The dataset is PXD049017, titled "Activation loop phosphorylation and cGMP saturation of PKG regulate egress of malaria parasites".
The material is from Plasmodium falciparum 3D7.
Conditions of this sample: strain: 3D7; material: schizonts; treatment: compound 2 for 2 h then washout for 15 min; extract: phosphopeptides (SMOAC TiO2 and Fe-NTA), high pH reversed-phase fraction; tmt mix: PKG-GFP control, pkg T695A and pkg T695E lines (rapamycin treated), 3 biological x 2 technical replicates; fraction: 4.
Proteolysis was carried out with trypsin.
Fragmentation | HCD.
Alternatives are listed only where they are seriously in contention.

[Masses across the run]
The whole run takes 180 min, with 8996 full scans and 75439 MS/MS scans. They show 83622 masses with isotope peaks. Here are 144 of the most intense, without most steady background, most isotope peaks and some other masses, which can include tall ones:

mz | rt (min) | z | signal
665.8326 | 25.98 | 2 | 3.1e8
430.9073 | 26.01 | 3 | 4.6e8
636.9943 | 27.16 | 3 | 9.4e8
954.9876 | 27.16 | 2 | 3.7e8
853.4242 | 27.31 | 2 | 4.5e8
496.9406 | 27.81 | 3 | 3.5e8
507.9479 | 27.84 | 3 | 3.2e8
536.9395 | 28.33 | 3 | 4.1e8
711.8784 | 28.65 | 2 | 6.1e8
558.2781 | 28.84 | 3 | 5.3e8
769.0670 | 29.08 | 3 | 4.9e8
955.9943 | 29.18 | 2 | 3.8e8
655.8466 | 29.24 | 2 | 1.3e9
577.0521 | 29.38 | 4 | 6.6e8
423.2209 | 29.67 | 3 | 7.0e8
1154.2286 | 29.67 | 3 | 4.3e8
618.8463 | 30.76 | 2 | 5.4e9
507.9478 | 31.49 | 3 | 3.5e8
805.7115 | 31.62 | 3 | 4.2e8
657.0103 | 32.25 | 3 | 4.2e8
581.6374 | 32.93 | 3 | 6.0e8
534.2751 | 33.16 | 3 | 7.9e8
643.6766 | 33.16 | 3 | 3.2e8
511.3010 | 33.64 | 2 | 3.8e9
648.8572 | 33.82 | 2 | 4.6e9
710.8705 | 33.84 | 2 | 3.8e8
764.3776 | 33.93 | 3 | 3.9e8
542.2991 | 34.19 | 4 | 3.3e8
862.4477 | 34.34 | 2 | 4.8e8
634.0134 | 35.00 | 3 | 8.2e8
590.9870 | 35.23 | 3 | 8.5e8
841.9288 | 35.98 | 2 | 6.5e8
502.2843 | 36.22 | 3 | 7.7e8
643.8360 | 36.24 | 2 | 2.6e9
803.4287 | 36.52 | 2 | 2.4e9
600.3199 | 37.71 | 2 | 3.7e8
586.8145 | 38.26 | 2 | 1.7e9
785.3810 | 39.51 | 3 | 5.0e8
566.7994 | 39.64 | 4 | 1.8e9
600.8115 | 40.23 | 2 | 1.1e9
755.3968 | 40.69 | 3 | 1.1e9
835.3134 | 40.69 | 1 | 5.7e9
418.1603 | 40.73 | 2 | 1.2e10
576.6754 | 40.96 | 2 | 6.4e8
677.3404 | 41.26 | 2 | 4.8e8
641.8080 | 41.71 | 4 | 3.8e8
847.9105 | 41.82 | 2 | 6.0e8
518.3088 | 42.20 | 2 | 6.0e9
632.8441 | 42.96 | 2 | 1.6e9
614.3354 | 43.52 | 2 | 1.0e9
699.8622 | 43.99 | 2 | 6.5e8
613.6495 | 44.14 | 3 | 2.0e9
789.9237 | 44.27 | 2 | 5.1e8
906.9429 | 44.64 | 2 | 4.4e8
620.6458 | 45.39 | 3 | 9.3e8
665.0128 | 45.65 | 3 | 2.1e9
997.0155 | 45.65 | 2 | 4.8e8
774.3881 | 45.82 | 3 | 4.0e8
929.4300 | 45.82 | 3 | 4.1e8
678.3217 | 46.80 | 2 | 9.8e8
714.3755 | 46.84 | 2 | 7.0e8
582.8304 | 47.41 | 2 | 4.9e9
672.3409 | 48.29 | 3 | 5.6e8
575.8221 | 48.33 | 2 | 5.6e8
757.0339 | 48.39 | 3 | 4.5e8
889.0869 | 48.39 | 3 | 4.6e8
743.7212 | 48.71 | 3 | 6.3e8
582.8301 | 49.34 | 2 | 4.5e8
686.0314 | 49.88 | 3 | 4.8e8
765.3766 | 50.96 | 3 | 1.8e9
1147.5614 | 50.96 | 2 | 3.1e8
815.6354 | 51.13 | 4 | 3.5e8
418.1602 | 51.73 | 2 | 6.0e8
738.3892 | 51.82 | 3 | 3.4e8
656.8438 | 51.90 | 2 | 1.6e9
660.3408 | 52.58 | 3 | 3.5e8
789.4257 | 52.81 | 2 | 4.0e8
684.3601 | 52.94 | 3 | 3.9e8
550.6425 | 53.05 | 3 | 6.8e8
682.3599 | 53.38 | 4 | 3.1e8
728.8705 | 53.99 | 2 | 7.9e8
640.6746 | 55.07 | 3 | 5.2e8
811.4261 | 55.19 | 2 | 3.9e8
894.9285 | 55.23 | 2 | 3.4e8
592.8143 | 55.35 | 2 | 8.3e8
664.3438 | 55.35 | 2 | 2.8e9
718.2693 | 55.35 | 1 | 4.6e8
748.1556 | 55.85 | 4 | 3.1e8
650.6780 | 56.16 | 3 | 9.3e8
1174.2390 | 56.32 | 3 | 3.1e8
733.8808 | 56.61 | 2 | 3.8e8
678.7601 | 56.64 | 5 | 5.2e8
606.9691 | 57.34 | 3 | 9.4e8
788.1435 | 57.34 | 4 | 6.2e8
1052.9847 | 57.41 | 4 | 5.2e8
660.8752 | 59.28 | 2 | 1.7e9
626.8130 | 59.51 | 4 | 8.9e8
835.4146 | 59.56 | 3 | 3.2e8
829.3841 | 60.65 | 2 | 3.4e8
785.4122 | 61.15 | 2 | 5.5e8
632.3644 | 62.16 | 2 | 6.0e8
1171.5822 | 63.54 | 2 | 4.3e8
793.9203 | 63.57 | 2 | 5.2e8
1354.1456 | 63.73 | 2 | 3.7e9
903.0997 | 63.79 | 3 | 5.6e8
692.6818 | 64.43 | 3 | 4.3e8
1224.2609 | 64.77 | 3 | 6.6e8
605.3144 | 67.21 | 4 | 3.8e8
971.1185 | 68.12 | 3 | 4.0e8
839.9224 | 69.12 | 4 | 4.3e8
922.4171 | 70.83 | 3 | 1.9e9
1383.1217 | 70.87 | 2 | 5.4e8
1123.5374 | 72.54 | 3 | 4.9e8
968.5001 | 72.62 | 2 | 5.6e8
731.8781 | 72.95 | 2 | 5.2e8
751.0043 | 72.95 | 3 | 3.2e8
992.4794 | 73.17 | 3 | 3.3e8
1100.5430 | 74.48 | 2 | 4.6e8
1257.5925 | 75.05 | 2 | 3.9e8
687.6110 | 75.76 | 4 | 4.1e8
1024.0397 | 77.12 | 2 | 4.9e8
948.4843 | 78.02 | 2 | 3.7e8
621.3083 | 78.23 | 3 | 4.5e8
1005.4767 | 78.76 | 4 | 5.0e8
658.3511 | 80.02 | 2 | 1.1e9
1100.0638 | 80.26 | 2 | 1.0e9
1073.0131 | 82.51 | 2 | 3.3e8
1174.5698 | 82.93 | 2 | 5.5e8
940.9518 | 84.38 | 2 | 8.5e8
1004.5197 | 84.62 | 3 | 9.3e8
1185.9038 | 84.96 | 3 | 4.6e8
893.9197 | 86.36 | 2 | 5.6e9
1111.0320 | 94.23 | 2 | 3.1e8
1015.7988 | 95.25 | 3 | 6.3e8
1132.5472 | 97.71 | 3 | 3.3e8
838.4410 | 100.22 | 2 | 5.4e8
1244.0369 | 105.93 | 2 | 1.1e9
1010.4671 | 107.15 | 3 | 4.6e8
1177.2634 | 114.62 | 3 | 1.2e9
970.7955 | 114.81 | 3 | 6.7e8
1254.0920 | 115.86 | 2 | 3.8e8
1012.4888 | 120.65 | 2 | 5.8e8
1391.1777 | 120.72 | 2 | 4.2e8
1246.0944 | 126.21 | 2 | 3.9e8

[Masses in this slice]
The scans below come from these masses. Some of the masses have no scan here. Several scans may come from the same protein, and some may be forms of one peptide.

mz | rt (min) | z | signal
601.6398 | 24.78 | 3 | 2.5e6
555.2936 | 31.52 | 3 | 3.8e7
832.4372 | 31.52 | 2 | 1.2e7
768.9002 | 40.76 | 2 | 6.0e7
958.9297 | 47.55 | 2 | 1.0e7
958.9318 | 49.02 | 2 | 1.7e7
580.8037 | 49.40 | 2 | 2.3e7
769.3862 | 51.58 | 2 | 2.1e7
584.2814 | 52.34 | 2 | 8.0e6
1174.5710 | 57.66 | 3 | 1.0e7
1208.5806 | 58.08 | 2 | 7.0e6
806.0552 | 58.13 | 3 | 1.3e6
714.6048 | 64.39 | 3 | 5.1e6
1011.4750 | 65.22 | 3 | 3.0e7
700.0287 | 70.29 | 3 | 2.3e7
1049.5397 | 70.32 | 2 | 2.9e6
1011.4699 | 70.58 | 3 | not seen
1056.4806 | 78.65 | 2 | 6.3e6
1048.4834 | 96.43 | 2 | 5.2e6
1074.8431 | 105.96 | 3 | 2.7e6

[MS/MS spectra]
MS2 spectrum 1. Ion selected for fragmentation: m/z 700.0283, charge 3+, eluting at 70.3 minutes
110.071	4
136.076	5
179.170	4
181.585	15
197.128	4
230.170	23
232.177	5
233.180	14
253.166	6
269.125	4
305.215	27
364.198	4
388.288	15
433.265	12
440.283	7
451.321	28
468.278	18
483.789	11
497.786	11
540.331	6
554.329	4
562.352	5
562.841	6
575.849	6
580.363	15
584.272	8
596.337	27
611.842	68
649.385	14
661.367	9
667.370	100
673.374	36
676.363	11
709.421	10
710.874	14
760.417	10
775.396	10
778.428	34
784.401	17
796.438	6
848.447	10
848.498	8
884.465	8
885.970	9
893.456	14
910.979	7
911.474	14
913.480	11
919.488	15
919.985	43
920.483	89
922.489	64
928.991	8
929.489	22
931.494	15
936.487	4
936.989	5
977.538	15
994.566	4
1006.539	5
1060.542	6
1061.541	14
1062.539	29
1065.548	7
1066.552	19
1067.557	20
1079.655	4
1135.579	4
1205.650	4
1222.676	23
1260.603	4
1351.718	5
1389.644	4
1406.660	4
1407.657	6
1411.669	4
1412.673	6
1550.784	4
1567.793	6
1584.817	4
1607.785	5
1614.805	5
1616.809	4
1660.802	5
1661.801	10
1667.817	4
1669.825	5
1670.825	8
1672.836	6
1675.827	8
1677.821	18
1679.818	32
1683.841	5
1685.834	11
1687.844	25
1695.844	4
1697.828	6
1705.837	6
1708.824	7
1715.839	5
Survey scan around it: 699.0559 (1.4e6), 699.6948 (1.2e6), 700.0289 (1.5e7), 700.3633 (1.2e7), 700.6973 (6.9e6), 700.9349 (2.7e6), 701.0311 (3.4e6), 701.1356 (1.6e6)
Peptide call: [TMTpro]-YQLREIDES[Phospho]EK[TMTpro], 99%
Assigned peaks: 136.076 imm(Y) | 305.215 tag ion | 433.265 b4²⁺ | 440.283 a1 | 451.321 y1 | 468.278 b1 | 497.786 b5²⁺ | 554.329 b6²⁺ | 562.352 y2-H2O | 580.363 y2 | 596.337 b2 | 611.842 b7²⁺ | 649.385 y3-H3PO4 | 667.370 precursor-H3PO4³⁺ | 676.363 b8²⁺ | 709.421 b3 | 710.874 b9-H3PO4²⁺ | 775.396 b10-H3PO4²⁺ | 778.428 y4-H3PO4 | 848.498 b4-NH3 | 893.456 y5-H3PO4 | 977.538 b5-NH3 | 994.566 b5 | 1006.539 y6-H3PO4 | 1135.579 y7-H3PO4 | 1205.650 b7-NH3 | 1222.676 b7 | 1351.718 b8

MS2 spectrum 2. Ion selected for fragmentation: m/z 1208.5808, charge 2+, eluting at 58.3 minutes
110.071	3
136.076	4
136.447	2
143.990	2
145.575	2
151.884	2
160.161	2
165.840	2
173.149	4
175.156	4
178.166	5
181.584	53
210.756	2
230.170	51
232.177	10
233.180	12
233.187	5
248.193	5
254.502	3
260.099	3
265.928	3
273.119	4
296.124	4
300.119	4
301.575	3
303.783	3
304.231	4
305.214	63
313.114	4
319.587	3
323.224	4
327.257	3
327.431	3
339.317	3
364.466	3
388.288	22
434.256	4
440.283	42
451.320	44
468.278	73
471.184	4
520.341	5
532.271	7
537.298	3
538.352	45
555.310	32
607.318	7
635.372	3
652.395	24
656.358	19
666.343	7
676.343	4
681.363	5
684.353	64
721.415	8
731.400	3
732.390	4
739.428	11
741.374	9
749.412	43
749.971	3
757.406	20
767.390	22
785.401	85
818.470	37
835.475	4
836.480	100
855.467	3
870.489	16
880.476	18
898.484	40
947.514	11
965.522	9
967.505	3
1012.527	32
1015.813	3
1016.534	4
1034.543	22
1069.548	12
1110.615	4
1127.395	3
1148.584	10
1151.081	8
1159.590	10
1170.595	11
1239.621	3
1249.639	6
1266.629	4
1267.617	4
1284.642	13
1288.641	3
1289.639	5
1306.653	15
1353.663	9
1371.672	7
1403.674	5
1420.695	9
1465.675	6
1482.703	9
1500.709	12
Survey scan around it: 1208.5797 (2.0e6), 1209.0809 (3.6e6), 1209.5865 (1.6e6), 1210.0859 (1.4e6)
Peptide call: [TMTpro]-YSETINGTNS[Phospho]EPSNSK[TMTpro], 85% / [TMTpro]-YSETINGTNSEPS[Phospho]NSK[TMTpro], 10%
Localization is not certain.
Assigned peaks under the best match: 136.076 imm(Y) | 273.119 int. NGT | 305.214 tag ion | 440.283 a1 | 451.320 y1 | 468.278 b1 | 520.341 y2-H2O | 537.298 b2-H2O | 538.352 y2 | 555.310 b2 | 635.372 y3-NH3 | 652.395 y3 | 656.358 a3 | 666.343 b3-H2O | 684.353 b3 | 721.415 y4-H2O | 739.428 y4 | 757.406 a4 | 767.390 b4-H2O | 785.401 b4 | 818.470 y5-H2O | 836.480 y5 | 870.489 a5 | 880.476 b5-H2O | 898.484 b5 | 947.514 y6-H2O | 965.522 y6 | 1012.527 b6 | 1034.543 y7-H3PO4 | 1069.548 b7 | 1148.584 y8-H3PO4 | 1159.590 precursor-H3PO4²⁺ | 1170.595 b8 | 1249.639 y9-H3PO4 | 1266.629 b9-H2O | 1267.617 b9-NH3 | 1284.642 b9 | 1306.653 y10-H3PO4 | 1353.663 b10-H3PO4 | 1420.695 y11-H3PO4 | 1482.703 b11-H3PO4

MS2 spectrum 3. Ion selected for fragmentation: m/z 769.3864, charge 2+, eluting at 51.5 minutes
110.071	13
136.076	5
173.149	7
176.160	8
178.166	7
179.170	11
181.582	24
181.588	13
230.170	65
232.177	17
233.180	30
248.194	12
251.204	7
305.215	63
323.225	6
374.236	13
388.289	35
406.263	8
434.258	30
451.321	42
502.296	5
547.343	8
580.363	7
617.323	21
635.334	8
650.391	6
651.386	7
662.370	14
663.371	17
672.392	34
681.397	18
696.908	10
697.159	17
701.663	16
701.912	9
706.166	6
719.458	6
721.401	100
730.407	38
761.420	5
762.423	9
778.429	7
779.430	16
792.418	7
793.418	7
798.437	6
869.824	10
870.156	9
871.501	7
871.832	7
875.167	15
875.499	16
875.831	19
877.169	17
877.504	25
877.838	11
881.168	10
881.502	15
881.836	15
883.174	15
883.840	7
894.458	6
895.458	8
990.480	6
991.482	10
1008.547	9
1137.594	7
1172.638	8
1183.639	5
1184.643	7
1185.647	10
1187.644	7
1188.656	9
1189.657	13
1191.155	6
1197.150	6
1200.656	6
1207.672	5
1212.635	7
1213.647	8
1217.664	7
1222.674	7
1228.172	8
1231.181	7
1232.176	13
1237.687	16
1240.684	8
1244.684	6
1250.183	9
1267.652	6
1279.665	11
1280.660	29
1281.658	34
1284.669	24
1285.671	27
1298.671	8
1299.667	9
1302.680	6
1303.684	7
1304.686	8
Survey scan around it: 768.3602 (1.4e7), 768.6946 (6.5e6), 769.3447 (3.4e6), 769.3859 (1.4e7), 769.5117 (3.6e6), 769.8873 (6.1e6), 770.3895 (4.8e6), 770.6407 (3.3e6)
Relative to scan 1, this peptide measures about 560.30 Da lighter. Recurring here: scan 1's y1 and y2. Shifted by that mass: that scan's b5 to 434.258 (b1 here), b7 to 662.370 (b3 here).
Peptide call: [TMTpro]-EIDES[Phospho]EK[TMTpro], 90%
Assigned peaks: 305.215 tag ion | 406.263 a1 | 434.258 b1 | 451.321 y1 | 547.343 b2 | 580.363 y2 | 662.370 b3 | 778.429 y4-H3PO4

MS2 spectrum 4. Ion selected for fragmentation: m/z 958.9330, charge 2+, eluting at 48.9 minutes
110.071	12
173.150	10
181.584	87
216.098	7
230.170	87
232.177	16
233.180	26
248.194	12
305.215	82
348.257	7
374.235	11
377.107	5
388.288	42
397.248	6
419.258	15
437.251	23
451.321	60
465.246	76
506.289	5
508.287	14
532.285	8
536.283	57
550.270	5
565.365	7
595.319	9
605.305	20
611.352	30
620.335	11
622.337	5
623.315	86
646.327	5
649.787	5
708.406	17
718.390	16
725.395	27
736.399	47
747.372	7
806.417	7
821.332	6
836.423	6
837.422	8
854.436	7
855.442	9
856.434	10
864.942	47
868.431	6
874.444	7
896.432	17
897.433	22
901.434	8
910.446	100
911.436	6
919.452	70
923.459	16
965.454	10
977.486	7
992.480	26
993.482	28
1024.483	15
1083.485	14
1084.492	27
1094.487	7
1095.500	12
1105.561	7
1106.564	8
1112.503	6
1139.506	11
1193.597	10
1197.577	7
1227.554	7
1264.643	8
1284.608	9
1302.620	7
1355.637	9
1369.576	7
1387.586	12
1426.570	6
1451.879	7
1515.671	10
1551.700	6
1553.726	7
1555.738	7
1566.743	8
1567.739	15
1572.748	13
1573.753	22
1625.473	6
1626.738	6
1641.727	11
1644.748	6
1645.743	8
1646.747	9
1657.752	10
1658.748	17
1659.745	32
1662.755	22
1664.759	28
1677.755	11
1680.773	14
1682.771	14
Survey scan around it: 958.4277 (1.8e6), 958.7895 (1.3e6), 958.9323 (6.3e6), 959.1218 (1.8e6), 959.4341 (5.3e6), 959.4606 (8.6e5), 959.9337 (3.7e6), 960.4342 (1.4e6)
Peptide call: [TMTpro]-C[Carbamidomethyl]ASIC[Carbamidomethyl]S[Phospho]ENC[Carbamidomethyl]K[TMTpro], 99%
Assigned peaks: 305.215 tag ion | 437.251 a1 | 451.321 y1 | 465.246 b1 | 508.287 a2 | 536.283 b2 | 595.319 a3 | 605.305 b3-H2O | 611.352 y2 | 623.315 b3 | 708.406 a4 | 718.390 b4-H2O | 725.395 y3 | 736.399 b4 | 836.423 y4-H2O | 854.436 y4 | 868.431 a5 | 896.432 b5 | 923.459 y5-H3PO4 | 965.454 b6-H3PO4 | 1083.485 y6-H3PO4 | 1094.487 b7-H3PO4

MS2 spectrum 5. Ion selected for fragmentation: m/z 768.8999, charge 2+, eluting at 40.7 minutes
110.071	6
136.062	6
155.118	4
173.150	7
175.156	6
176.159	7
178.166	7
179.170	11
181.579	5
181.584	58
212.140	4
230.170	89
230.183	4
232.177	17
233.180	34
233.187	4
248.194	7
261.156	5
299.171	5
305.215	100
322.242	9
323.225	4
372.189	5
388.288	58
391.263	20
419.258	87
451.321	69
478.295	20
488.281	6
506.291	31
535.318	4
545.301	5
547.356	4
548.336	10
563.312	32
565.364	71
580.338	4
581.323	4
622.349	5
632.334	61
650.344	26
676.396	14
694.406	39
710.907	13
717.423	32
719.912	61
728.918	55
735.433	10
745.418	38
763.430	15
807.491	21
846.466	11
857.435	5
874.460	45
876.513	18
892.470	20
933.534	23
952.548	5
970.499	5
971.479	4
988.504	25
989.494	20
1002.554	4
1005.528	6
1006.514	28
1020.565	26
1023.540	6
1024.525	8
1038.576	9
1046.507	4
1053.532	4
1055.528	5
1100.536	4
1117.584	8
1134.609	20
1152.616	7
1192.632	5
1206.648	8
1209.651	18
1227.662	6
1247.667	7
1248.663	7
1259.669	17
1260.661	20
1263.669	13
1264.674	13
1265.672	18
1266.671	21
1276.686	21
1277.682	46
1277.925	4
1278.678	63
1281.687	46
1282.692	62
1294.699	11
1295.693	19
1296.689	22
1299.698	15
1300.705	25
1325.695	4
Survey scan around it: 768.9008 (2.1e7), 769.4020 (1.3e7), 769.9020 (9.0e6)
Peptide call: [TMTpro]-NSGS[Phospho]LENK[TMTpro], 99%
Assigned peaks: 305.215 tag ion | 391.263 a1 | 419.258 b1 | 451.321 y1 | 478.295 a2 | 488.281 b2-H2O | 506.291 b2 | 535.318 a3 | 545.301 b3-H2O | 547.356 y2-H2O | 548.336 y2-NH3 | 563.312 b3 | 565.364 y2 | 632.334 b4-H3PO4 | 676.396 y3-H2O | 694.406 y3 | 719.912 precursor-H3PO4²⁺ | 745.418 b5-H3PO4 | 807.491 y4 | 874.460 b6-H3PO4 | 876.513 y5-H3PO4 | 933.534 y6-H3PO4 | 988.504 b7-H3PO4 | 1020.565 y7-H3PO4 | 1100.536 y7-H2O

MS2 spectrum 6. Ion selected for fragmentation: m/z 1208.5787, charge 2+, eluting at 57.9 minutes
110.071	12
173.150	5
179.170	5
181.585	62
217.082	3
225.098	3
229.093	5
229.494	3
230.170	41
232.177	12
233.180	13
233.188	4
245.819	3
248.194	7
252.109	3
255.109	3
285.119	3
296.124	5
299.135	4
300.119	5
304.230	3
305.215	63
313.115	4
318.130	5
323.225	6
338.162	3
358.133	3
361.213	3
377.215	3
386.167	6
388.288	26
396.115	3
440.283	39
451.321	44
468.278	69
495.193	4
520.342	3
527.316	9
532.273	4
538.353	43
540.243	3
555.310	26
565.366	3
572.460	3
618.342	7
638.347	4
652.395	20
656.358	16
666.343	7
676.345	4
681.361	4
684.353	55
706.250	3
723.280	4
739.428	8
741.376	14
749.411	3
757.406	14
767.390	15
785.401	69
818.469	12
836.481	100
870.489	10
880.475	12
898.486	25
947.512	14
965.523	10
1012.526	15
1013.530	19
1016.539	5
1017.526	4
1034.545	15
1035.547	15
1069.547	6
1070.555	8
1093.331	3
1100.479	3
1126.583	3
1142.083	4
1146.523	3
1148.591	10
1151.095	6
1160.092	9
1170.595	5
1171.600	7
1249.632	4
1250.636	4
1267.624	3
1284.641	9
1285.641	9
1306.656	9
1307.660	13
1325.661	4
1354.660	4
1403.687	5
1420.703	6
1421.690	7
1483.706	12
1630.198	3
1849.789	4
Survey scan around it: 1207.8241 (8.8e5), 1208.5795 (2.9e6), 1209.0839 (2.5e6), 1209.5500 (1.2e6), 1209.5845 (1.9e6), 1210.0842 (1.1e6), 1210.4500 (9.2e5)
Same precursor as scan 2 and at about the same time. Shared peaks include that scan's b8, b9, y1, y2, y3, y4, y5 and y6.
Peptide call: [TMTpro]-YSETINGTNS[Phospho]EPSNSK[TMTpro], 99%
Assigned peaks: 217.082 int. SE | 299.135 int. PSN | 300.119 int. SET-H2O | 305.215 tag ion | 318.130 int. SET | 386.167 int. PSNS | 440.283 a1 | 451.321 y1 | 468.278 b1 | 520.342 y2-H2O | 527.316 a2 | 538.353 y2 | 555.310 b2 | 652.395 y3 | 656.358 a3 | 666.343 b3-H2O | 684.353 b3 | 739.428 y4 | 757.406 a4 | 767.390 b4-H2O | 785.401 b4 | 818.469 y5-H2O | 836.481 y5 | 870.489 a5 | 880.475 b5-H2O | 898.486 b5 | 947.512 y6-H2O | 965.523 y6 | 1012.526 b6 | 1013.530 b6 13C | 1034.545 y7-H3PO4 | 1035.547 y7-H3PO4 13C | 1069.547 b7 | 1148.591 y8-H3PO4 | 1170.595 b8 | 1171.600 b8 13C | 1249.632 y9-H3PO4 | 1250.636 y9-H3PO4 13C | 1267.624 b9-NH3 | 1284.641 b9 | 1285.641 b9 13C | 1306.656 y10-H3PO4 | 1307.660 y10-H3PO4 13C | 1420.703 y11-H3PO4

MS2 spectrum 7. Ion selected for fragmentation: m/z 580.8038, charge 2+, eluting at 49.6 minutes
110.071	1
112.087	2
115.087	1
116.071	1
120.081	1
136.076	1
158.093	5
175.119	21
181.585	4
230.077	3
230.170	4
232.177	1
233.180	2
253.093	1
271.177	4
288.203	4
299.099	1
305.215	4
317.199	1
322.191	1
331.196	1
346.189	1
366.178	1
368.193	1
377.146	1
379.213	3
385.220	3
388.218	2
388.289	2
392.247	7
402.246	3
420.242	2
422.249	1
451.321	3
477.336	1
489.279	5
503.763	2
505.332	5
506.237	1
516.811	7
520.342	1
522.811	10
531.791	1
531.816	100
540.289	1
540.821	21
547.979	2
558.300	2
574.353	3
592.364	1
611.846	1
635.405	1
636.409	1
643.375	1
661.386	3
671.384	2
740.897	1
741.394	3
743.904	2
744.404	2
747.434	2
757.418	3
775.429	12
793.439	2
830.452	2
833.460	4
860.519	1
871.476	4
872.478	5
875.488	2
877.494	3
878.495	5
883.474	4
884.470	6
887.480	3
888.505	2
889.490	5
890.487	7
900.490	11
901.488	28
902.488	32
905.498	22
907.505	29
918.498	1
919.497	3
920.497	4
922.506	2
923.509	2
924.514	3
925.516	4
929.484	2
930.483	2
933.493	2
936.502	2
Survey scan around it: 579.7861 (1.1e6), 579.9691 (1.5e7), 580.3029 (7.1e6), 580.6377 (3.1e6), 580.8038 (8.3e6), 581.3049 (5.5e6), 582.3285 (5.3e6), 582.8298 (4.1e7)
Peptide call: [TMTpro]-SIS[Phospho]SNLR, 80% / [TMTpro]-SISS[Phospho]NLR, 20%
Localization is not certain.
Assigned peaks under the best match: 112.087 imm(R-NH3) | 158.093 y1-NH3 | 175.119 y1 | 271.177 y2-NH3 | 288.203 y2 | 305.215 tag ion | 385.220 y3-NH3 | 392.247 b1 | 402.246 y3 | 477.336 a2 | 489.279 y4 | 505.332 b2 | 531.816 precursor-H3PO4²⁺ | 558.300 y5-H3PO4 | 574.353 b3-H3PO4 | 661.386 b4-H3PO4 | 671.384 y6-H3PO4 | 775.429 b5-H3PO4 | 888.505 b6-H3PO4

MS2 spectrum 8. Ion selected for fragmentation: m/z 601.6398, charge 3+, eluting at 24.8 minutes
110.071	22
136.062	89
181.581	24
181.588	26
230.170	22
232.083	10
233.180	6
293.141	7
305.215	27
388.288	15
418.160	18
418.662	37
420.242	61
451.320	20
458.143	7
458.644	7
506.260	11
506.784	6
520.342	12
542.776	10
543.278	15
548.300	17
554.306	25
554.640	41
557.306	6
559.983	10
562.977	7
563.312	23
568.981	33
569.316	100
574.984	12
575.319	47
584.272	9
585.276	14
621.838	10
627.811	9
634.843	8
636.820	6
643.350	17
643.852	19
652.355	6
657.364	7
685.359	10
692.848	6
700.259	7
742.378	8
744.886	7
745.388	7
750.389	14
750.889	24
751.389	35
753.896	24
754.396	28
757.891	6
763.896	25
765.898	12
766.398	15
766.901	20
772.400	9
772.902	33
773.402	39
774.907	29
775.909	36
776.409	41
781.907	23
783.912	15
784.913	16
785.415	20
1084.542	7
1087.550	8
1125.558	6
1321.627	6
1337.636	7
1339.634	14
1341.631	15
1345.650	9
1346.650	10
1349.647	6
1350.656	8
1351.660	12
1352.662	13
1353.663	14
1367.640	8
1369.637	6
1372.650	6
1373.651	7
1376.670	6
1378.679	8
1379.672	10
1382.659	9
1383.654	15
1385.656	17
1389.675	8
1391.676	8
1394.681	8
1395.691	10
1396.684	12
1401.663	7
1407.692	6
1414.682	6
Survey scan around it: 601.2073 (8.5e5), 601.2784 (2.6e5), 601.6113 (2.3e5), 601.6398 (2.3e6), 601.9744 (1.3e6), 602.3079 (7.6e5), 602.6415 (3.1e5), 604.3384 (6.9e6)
Peptide call: [TMTpro]-DQHQRDTS[Phospho]K[TMTpro], 80% / [TMTpro]-DQHQRDT[Phospho]SK[TMTpro], 5%
Localization is not certain.
Assigned peaks under the best match: 110.071 imm(H) | 305.215 tag ion | 420.242 b1 | 451.320 y1 | 520.342 y2-H3PO4 | 542.776 b6²⁺ | 548.300 b2 | 568.981 precursor-H3PO4³⁺ | 627.811 b8-H3PO4²⁺ | 643.350 y8-H3PO4²⁺ | 643.852 y8-H3PO4²⁺ 13C | 657.364 a3 | 685.359 b3 | 1084.542 b6

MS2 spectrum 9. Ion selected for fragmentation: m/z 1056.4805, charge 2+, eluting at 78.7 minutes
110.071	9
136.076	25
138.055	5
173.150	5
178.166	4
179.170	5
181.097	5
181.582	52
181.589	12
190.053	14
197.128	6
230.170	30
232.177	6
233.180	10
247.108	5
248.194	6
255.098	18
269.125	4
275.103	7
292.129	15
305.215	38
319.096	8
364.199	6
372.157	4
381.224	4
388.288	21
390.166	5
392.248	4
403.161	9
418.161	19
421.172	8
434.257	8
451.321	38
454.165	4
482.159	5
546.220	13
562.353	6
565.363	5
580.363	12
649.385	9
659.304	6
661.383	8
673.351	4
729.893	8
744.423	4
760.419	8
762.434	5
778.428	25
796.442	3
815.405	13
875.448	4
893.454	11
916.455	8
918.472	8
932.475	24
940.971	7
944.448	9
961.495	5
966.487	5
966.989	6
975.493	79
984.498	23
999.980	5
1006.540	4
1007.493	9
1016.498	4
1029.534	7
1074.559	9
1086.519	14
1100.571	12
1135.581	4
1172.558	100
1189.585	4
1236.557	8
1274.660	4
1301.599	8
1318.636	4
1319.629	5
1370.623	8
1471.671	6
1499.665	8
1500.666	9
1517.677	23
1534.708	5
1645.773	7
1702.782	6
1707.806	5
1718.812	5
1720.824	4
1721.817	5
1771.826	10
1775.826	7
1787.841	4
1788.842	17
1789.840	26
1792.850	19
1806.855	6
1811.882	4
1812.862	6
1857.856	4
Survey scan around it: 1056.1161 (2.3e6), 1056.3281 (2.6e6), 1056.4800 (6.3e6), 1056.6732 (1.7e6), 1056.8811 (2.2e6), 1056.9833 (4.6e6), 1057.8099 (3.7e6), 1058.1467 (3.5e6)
Relative to scan 1, the neutral mass is about 13.88 Da heavier. Recurring here: scan 1's y1 and y2. Shifted by that mass: scan 1's b1 to 482.159 (b3 here), b7 to 1236.557 (b9 here).
Peptide call: [Acetyl]-M[Oxidation]EYQLREIDES[Phospho]EK[TMTpro], 99%
Assigned peaks: 136.076 imm(Y) | 190.053 b1 | 255.098 b2-CH4SO | 305.215 tag ion | 319.096 b2 | 418.161 b3-CH4SO | 451.321 y1 | 454.165 a3 | 482.159 b3 | 546.220 b4-CH4SO | 562.353 y2-H2O | 580.363 y2 | 649.385 y3-H3PO4 | 659.304 b5-CH4SO | 778.428 y4-H3PO4 | 815.405 b6-CH4SO | 893.454 y5-H3PO4 | 944.448 b7-CH4SO | 1006.540 y6-H3PO4 | 1007.493 precursor-H3PO4²⁺ | 1135.581 y7-H3PO4 | 1172.558 b9-CH4SO | 1236.557 b9 | 1301.599 b10-CH4SO

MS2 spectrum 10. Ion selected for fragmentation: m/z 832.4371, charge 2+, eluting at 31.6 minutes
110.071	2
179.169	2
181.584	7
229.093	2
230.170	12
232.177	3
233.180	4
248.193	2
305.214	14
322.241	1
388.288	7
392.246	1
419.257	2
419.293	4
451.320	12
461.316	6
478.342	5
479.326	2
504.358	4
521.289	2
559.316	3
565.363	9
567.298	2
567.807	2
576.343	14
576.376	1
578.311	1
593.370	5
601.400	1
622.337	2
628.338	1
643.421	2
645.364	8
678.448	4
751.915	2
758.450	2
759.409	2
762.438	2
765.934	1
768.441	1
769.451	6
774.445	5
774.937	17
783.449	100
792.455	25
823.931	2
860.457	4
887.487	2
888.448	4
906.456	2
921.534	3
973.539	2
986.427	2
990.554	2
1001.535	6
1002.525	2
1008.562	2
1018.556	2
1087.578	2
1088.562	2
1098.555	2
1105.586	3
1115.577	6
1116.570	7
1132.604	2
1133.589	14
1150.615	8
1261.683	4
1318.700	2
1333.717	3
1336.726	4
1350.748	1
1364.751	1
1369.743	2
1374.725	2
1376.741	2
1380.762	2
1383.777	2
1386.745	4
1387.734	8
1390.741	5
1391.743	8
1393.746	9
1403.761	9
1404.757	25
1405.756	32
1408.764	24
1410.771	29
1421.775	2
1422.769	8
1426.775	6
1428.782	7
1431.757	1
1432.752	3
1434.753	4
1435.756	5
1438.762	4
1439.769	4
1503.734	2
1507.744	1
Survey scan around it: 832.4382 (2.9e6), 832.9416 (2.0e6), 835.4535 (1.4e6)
Peptide call: [TMTpro]-RDS[Phospho]NEINK[TMTpro], 99%
Assigned peaks: 305.214 tag ion | 451.320 y1 | 461.316 b1 | 559.316 b2-NH3 | 565.363 y2 | 576.343 b2 | 645.364 b3-H3PO4 | 678.448 y3 | 759.409 b4-H3PO4 | 783.449 precursor-H3PO4²⁺ | 823.931 precursor-NH3²⁺ | 888.448 b5-H3PO4 | 921.534 y5 | 986.427 b5 | 990.554 y6-H3PO4 | 1001.535 b6-H3PO4 | 1105.586 y7-H3PO4 | 1115.577 b7-H3PO4

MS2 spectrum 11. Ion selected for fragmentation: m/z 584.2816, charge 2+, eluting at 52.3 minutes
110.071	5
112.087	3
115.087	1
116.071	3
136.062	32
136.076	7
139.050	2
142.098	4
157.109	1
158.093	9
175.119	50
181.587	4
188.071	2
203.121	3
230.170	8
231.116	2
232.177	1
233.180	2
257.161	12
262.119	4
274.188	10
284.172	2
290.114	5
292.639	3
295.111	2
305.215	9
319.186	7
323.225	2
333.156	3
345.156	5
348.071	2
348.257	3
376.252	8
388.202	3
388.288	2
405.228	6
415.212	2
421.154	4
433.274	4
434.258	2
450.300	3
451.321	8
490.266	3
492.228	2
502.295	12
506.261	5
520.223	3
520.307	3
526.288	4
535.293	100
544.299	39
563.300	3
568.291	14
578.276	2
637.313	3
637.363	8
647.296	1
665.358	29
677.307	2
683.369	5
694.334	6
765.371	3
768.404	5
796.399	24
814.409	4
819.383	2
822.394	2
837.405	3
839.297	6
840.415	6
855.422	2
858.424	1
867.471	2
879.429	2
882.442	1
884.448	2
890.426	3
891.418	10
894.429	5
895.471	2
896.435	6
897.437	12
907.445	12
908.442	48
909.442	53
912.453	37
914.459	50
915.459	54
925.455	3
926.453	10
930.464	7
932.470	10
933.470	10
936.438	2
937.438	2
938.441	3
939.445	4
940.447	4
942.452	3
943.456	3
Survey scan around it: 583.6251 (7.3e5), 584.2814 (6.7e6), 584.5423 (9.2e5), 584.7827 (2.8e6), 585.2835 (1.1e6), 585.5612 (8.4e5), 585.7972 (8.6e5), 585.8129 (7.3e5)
Peptide call: [TMTpro]-AGS[Phospho]YMVR, 99%
Assigned peaks: 112.087 imm(R-NH3) | 136.076 imm(Y) | 157.109 y1-H2O | 158.093 y1-NH3 | 175.119 y1 | 257.161 y2-NH3 | 274.188 y2 | 305.215 tag ion | 348.257 a1 | 376.252 b1 | 388.202 y3-NH3 | 405.228 y3 | 433.274 b2 | 502.295 b3-H3PO4 | 535.293 precursor-H3PO4²⁺ | 568.291 y4 | 637.313 y5-H3PO4 | 665.358 b4-H3PO4 | 694.334 y6-H3PO4 | 796.399 b5-H3PO4 | 895.471 b6-H3PO4

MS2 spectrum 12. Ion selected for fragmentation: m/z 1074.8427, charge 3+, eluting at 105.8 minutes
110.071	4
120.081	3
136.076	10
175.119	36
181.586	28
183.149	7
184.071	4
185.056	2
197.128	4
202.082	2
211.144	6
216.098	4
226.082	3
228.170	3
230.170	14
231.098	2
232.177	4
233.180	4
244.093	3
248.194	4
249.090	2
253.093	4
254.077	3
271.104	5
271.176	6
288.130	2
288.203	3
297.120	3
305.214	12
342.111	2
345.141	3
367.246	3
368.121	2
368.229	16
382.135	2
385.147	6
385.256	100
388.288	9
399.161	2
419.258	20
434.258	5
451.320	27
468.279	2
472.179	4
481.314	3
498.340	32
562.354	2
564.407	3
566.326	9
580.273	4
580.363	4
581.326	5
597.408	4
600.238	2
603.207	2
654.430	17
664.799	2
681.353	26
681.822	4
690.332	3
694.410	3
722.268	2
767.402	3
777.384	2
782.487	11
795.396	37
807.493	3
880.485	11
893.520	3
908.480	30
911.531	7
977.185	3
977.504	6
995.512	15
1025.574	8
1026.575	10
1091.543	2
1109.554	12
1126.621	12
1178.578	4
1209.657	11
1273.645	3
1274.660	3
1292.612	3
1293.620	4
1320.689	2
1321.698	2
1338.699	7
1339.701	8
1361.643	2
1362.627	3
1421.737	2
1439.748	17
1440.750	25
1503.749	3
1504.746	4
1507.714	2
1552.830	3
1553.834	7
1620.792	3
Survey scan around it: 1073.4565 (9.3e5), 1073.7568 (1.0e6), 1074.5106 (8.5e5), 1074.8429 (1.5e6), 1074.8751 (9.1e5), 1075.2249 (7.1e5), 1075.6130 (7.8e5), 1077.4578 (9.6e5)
Peptide call: [TMTpro]-NFDNLSNSNS[Phospho]QITEM[Oxidation]TNEQGVIPLR at M+1, 55% / [TMTpro]-NFDNLSNS[Phospho]NSQITEM[Oxidation]TNEQGVIPLR at M+1, 45%
Localization is not certain.
Assigned peaks under the best match: 120.081 imm(F) | 175.119 y1 | 183.149 int. IP-CO | 184.071 int. SN-H2O | 202.082 int. SN | 211.144 int. IP | 216.098 int. TN | 226.082 int. NE-H2O | 231.098 int. TE | 244.093 int. NE | 249.090 int. M[Oxidation]T | 271.176 y2-NH3 | 288.203 y2 | 305.214 tag ion | 345.141 int. TNE | 367.246 y3-H2O | 368.229 y3-NH3 | 385.256 y3 | 419.258 b1 | 481.314 y4-NH3 | 498.340 y4 | 566.326 b2 | 597.408 y5 | 654.430 y6 | 681.353 b3 | 767.402 a4 | 777.384 b4-H2O | 782.487 y7 | 795.396 b4 | 880.485 a5 | 893.520 y8-H2O | 908.480 b5 | 911.531 y8 | 977.504 b6-H2O | 995.512 b6 | 1025.574 y9 | 1026.575 y9 13C | 1091.543 b7-H2O | 1109.554 b7 | 1126.621 y10 | 1178.578 b8-H2O | 1209.657 y11-CH4SO | 1292.612 b9-H2O | 1293.620 b9-H2O 13C | 1338.699 y12-CH4SO | 1339.701 y12-CH4SO 13C | 1439.748 y13-CH4SO | 1440.750 y13-CH4SO 13C | 1503.749 y13 | 1504.746 y13 13C | 1507.714 b11-H3PO4 | 1552.830 y14-CH4SO | 1553.834 y14-CH4SO 13C | 1620.792 b12-H3PO4

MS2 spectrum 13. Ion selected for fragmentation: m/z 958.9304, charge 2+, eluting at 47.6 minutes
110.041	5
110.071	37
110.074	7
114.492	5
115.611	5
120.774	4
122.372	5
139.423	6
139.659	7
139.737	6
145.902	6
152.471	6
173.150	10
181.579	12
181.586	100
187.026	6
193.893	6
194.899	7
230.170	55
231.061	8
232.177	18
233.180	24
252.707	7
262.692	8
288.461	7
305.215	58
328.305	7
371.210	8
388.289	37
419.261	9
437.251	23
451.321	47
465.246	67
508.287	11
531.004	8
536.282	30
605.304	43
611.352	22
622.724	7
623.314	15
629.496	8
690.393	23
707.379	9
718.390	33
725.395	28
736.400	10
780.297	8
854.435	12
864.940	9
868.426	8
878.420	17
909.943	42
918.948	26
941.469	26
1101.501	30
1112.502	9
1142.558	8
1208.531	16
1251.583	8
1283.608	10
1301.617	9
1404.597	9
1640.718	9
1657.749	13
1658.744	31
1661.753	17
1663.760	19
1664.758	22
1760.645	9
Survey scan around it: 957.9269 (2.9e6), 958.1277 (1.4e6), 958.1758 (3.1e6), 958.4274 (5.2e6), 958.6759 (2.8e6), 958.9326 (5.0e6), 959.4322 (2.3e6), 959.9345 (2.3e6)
The same precursor as scan 4. A modification may sit on another residue here, which would move the fragments between the two sites. Shared peaks include that scan's b1, b2, y1, y2, y3 and y4.
Peptide call: [TMTpro]-C[Carbamidomethyl]AS[Phospho]IC[Carbamidomethyl]SENC[Carbamidomethyl]K[TMTpro], 98%
Assigned peaks: 305.215 tag ion | 437.251 a1 | 451.321 y1 | 465.246 b1 | 508.287 a2 | 536.282 b2 | 605.304 b3-H3PO4 | 611.352 y2 | 707.379 y3-H2O | 718.390 b4-H3PO4 | 725.395 y3 | 854.435 y4 | 878.420 b5-H3PO4 | 909.943 precursor-H3PO4²⁺ | 941.469 y5 | 1101.501 y6 | 1208.531 b8-H3PO4 | 1283.608 y8-H3PO4

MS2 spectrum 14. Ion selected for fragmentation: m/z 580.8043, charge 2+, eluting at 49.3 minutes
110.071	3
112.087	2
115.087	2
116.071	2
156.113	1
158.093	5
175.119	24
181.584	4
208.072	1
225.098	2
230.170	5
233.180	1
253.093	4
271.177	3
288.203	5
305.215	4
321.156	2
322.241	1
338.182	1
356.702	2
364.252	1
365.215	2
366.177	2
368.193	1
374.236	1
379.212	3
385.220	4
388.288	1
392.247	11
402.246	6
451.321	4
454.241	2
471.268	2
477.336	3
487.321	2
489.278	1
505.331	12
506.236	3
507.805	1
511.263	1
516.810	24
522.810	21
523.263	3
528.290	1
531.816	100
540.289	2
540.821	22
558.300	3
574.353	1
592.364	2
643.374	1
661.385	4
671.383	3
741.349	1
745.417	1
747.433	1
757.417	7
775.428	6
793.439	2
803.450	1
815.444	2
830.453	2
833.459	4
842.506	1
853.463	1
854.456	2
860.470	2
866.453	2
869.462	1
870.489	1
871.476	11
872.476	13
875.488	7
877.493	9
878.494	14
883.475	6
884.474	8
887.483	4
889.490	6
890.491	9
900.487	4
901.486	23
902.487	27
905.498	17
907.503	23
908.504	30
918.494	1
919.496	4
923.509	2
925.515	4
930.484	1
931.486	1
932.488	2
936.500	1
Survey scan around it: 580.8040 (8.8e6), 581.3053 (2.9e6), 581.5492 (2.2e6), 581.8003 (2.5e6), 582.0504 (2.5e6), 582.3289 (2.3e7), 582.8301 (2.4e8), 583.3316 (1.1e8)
Peptide call: [TMTpro]-SISS[Phospho]NLR, 75% / [TMTpro]-SIS[Phospho]SNLR, 25%
Localization is not certain.
Assigned peaks under the best match: 112.087 imm(R-NH3) | 158.093 y1-NH3 | 175.119 y1 | 271.177 y2-NH3 | 288.203 y2 | 305.215 tag ion | 364.252 a1 | 385.220 y3-NH3 | 392.247 b1 | 402.246 y3 | 471.268 y4-H3PO4 | 477.336 a2 | 487.321 b2-H2O | 505.331 b2 | 531.816 precursor-H3PO4²⁺ | 558.300 y5-H3PO4 | 574.353 b3-H2O | 592.364 b3 | 661.385 b4-H3PO4 | 671.383 y6-H3PO4 | 741.349 b4-H2O | 775.428 b5-H3PO4

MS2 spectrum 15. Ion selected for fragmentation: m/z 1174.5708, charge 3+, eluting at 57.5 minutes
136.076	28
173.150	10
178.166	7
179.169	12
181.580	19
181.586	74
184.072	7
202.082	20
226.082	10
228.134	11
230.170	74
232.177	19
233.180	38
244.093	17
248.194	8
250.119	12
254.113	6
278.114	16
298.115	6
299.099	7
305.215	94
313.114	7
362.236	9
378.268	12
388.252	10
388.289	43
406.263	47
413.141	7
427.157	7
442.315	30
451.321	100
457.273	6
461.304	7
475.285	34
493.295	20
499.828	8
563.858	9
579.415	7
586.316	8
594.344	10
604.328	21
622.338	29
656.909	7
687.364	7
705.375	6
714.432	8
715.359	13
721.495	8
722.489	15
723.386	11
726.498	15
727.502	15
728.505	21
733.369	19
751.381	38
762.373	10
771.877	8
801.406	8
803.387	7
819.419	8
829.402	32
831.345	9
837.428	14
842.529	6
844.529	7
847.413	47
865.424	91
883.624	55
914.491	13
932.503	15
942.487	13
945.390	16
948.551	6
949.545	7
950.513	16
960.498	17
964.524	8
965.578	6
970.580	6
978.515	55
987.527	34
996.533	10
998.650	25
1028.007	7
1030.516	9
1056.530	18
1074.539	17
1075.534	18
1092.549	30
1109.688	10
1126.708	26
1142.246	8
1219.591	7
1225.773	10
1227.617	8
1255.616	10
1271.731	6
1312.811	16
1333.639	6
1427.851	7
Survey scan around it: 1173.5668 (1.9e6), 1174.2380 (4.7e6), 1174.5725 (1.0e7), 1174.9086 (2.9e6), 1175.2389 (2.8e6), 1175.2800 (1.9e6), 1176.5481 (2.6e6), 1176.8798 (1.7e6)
Peptide call: [TMTpro]-TSEENINYNSNNS[Phospho]NENSVQDK[TMTpro]K[TMTpro] at M+1, 90%
Assigned peaks: 136.076 imm(Y) | 184.072 int. NS-H2O | 202.082 int. NS | 226.082 int. EN-H2O | 228.134 int. NI | 244.093 int. EN | 250.119 int. NY-CO | 278.114 int. NY | 305.215 tag ion | 378.268 a1 | 406.263 b1 | 442.315 y2²⁺ | 451.321 y1 | 475.285 b2-H2O | 493.295 b2 | 499.828 y3²⁺ | 563.858 y4²⁺ | 594.344 a3 | 604.328 b3-H2O | 622.338 b3 | 656.909 y6²⁺ | 723.386 a4 | 733.369 b4-H2O | 751.381 b4 | 837.428 a5 | 847.413 b5-H2O | 865.424 b5 | 883.624 y2 | 950.513 a6 | 960.498 b6-H2O | 978.515 b6 | 998.650 y3 | 1074.539 b7-H2O | 1075.534 b7-NH3 | 1092.549 b7 | 1109.688 y4-NH3 | 1126.708 y4 | 1225.773 y5 | 1227.617 a8 | 1255.616 b8 | 1312.811 y6

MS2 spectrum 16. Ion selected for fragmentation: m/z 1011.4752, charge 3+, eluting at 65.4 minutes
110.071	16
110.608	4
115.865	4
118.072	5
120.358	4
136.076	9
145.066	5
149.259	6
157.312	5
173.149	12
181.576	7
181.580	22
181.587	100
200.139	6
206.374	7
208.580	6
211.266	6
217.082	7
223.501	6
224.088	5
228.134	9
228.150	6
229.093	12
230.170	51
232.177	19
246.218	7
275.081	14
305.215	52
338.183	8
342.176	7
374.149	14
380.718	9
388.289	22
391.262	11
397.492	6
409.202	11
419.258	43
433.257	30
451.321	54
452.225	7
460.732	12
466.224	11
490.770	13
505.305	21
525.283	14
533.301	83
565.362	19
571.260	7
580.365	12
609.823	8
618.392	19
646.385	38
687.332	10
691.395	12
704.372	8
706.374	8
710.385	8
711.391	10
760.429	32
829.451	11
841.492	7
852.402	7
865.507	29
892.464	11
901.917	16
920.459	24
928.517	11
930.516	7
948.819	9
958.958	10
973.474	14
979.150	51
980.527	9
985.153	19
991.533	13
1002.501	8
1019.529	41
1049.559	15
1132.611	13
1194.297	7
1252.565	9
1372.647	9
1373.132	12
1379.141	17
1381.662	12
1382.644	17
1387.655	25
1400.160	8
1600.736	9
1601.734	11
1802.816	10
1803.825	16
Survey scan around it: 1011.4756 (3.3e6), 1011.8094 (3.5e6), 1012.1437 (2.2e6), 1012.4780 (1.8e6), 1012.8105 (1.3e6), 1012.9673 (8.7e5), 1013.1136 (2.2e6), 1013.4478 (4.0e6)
Peptide call: [TMTpro]-NNINC[Carbamidomethyl]VITTNNC[Carbamidomethyl]YS[Phospho]DREEK[TMTpro], 99%
Assigned peaks: 136.076 imm(Y) | 305.215 tag ion | 342.176 int. NIN | 374.149 int. NC[Carbamidomethyl]V | 391.262 a1 | 419.258 b1 | 433.257 y4²⁺ | 451.321 y1 | 490.770 y5²⁺ | 505.305 a2 | 525.283 y6-H3PO4²⁺ | 533.301 b2 | 580.365 y2 | 618.392 a3 | 646.385 b3 | 691.395 y3-H2O | 760.429 b4 | 865.507 y4 | 892.464 a5 | 901.917 y12-H3PO4²⁺ | 920.459 b5 | 980.527 y5 | 991.533 a6 | 1002.501 b6-NH3 | 1019.529 b6 | 1049.559 y6-H3PO4 | 1132.611 b7 | 1372.647 y8-H3PO4 | 1600.736 y10-H3PO4 | 1601.734 y10-H3PO4 13C

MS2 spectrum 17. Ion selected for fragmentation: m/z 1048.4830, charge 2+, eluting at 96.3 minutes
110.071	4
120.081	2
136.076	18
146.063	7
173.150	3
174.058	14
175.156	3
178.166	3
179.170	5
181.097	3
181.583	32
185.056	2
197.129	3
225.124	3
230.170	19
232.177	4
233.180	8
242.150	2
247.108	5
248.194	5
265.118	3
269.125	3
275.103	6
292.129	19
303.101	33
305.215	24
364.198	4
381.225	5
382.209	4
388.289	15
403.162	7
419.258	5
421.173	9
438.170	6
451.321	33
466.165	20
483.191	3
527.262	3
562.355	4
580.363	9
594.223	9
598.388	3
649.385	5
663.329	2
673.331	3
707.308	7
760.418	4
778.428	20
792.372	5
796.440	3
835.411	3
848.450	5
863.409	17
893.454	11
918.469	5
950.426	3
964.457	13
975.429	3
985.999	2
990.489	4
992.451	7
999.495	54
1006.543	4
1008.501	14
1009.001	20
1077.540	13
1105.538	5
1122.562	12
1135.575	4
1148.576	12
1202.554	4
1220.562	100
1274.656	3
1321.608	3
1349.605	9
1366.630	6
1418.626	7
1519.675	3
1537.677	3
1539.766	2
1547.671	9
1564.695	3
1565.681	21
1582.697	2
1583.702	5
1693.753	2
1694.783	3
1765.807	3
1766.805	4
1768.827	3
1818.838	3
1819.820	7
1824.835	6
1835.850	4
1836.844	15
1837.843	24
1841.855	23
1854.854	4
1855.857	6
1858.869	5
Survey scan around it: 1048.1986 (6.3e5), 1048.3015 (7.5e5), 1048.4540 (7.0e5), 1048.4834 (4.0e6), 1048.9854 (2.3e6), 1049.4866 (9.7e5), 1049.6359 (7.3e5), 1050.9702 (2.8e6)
Compared with scan 9, this peptide measures about 15.99 Da lighter. The peaks in common include scan 9's y1 and y2. Moved by the same mass: that scan's b1 to 174.058, b2 to 303.101, b3 to 466.165, b9 to 1220.562.
Peptide call: [Acetyl]-MEYQLREIDES[Phospho]EK[TMTpro], 99%
Assigned peaks: 136.076 imm(Y) | 146.063 a1 | 174.058 b1 | 242.150 int. QL | 275.103 a2 | 292.129 int. YQ | 303.101 b2 | 305.215 tag ion | 403.162 int. EYQ-H2O | 421.173 int. EYQ | 438.170 a3 | 451.321 y1 | 466.165 b3 | 562.355 y2-H2O | 580.363 y2 | 594.223 b4 | 649.385 y3-H3PO4 | 707.308 b5 | 778.428 y4-H3PO4 | 835.411 a6 | 848.450 y11-H3PO4²⁺ | 863.409 b6 | 893.454 y5-H3PO4 | 964.457 a7 | 975.429 b7-NH3 | 992.451 b7 | 999.495 precursor-H3PO4²⁺ | 1006.543 y6-H3PO4 | 1077.540 a8 | 1105.538 b8 | 1135.575 y7-H3PO4 | 1202.554 b9-H2O | 1220.562 b9 | 1321.608 a10 | 1349.605 b10 | 1418.626 b11-H3PO4 | 1547.671 b12-H3PO4

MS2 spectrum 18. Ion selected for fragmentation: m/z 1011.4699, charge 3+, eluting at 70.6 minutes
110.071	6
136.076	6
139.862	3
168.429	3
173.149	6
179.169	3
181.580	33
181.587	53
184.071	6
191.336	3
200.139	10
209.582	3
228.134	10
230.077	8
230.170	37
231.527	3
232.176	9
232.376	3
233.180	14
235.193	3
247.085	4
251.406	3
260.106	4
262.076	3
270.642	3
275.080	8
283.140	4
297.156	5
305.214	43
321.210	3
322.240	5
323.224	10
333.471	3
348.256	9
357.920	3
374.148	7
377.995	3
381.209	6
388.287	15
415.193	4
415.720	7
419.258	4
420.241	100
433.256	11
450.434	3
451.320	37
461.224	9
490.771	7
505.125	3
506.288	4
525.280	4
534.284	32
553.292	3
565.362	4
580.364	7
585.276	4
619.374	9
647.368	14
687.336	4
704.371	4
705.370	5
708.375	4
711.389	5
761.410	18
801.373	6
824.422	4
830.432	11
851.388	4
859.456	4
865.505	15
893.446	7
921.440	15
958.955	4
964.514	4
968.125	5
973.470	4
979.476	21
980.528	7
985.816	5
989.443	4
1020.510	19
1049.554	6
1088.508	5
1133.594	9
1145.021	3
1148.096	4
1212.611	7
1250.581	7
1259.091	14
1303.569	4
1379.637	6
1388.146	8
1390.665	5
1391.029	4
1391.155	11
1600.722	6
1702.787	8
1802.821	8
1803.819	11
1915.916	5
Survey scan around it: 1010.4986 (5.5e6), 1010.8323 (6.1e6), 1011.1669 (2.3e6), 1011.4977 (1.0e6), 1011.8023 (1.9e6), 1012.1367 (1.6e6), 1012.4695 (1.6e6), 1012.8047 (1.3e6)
Same precursor as scan 16, but 5 min later. The peaks in common include that scan's b1, y1, y2, y4, y4²⁺, y5 and y5²⁺.
Peptide call: [TMTpro]-NNINC[Carbamidomethyl]VITTNNC[Carbamidomethyl]YS[Phospho]DREEK[TMTpro], 90%
Assigned peaks: 136.076 imm(Y) | 305.214 tag ion | 419.258 b1 | 433.256 y4²⁺ | 451.320 y1 | 490.771 y5²⁺ | 525.280 y6-H3PO4²⁺ | 580.364 y2 | 851.388 y11-H3PO4²⁺ | 865.505 y4 | 980.528 y5 | 1049.554 y6-H3PO4 | 1145.021 y16-H3PO4²⁺ | 1212.611 y7-H3PO4 | 1600.722 y10-H3PO4 | 1802.821 y12-H3PO4 | 1803.819 y12-H3PO4 13C | 1915.916 y13-H3PO4

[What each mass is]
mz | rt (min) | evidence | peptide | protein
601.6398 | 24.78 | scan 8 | [TMTpro]-DQHQRDTS[Phospho]K[TMTpro] (site uncertain) | diphosphoinositol-pentakisphosphate 1-kinase (Q8ILG1)
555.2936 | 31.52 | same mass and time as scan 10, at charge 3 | [TMTpro]-RDS[Phospho]NEINK[TMTpro] | diphosphoinositol-pentakisphosphate 1-kinase (Q8ILG1)
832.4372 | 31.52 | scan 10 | [TMTpro]-RDS[Phospho]NEINK[TMTpro] | diphosphoinositol-pentakisphosphate 1-kinase (Q8ILG1)
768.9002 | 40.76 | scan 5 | [TMTpro]-NSGS[Phospho]LENK[TMTpro] | diphosphoinositol-pentakisphosphate 1-kinase (Q8ILG1)
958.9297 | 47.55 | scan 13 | [TMTpro]-C[Carbamidomethyl]AS[Phospho]IC[Carbamidomethyl]SENC[Carbamidomethyl]K[TMTpro] | diphosphoinositol-pentakisphosphate 1-kinase (Q8ILG1)
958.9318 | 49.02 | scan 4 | [TMTpro]-C[Carbamidomethyl]ASIC[Carbamidomethyl]S[Phospho]ENC[Carbamidomethyl]K[TMTpro] | diphosphoinositol-pentakisphosphate 1-kinase (Q8ILG1)
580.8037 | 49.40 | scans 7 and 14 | [TMTpro]-SIS[Phospho]SNLR (site uncertain) | diphosphoinositol-pentakisphosphate 1-kinase (Q8ILG1)
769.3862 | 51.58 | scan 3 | [TMTpro]-EIDES[Phospho]EK[TMTpro] | ethanolamine kinase (Q8IIB7)
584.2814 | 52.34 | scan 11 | [TMTpro]-AGS[Phospho]YMVR | diphosphoinositol-pentakisphosphate 1-kinase (Q8ILG1)
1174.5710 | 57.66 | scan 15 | [TMTpro]-TSEENINYNSNNS[Phospho]NENSVQDK[TMTpro]K[TMTpro] at M+1 | RNA-binding protein musashi, putative (Q8I2Y5)
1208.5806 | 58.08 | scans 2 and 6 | [TMTpro]-YSETINGTNS[Phospho]EPSNSK[TMTpro] | diphosphoinositol-pentakisphosphate 1-kinase (Q8ILG1)
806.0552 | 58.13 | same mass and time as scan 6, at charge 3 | [TMTpro]-YSETINGTNS[Phospho]EPSNSK[TMTpro] | diphosphoinositol-pentakisphosphate 1-kinase (Q8ILG1)
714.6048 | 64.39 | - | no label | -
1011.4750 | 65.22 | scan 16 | [TMTpro]-NNINC[Carbamidomethyl]VITTNNC[Carbamidomethyl]YS[Phospho]DREEK[TMTpro] | diphosphoinositol-pentakisphosphate 1-kinase (Q8ILG1)
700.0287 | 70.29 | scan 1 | [TMTpro]-YQLREIDES[Phospho]EK[TMTpro] | ethanolamine kinase (Q8IIB7)
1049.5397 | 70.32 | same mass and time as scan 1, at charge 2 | [TMTpro]-YQLREIDES[Phospho]EK[TMTpro] | ethanolamine kinase (Q8IIB7)
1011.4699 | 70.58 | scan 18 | [TMTpro]-NNINC[Carbamidomethyl]VITTNNC[Carbamidomethyl]YS[Phospho]DREEK[TMTpro] | diphosphoinositol-pentakisphosphate 1-kinase (Q8ILG1)
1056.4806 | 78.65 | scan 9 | [Acetyl]-M[Oxidation]EYQLREIDES[Phospho]EK[TMTpro] | ethanolamine kinase (Q8IIB7)
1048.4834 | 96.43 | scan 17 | [Acetyl]-MEYQLREIDES[Phospho]EK[TMTpro] | ethanolamine kinase (Q8IIB7)
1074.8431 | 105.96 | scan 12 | [TMTpro]-NFDNLSNSNS[Phospho]QITEM[Oxidation]TNEQGVIPLR at M+1 (site uncertain) | ethanolamine kinase (Q8IIB7)

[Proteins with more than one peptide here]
- Scans 1, 3, 9, 12 and 17: 4 peptides of ethanolamine kinase (PF3D7_1124600, Q8IIB7). These scans cover residues 1-13 and 28-52 of its 423 residues.
- Scans 2, 4, 5, 6, 7, 8, 10, 11, 13, 14, 16 and 18: 8 peptides of diphosphoinositol-pentakisphosphate 1-kinase (PF3D7_1430300, Q8ILG1). These scans cover residues 1208-1216, 1237-1244, 1429-1438, 1506-1521, 1743-1750, 2203-2221 and 2346-2359 of its 2657 residues.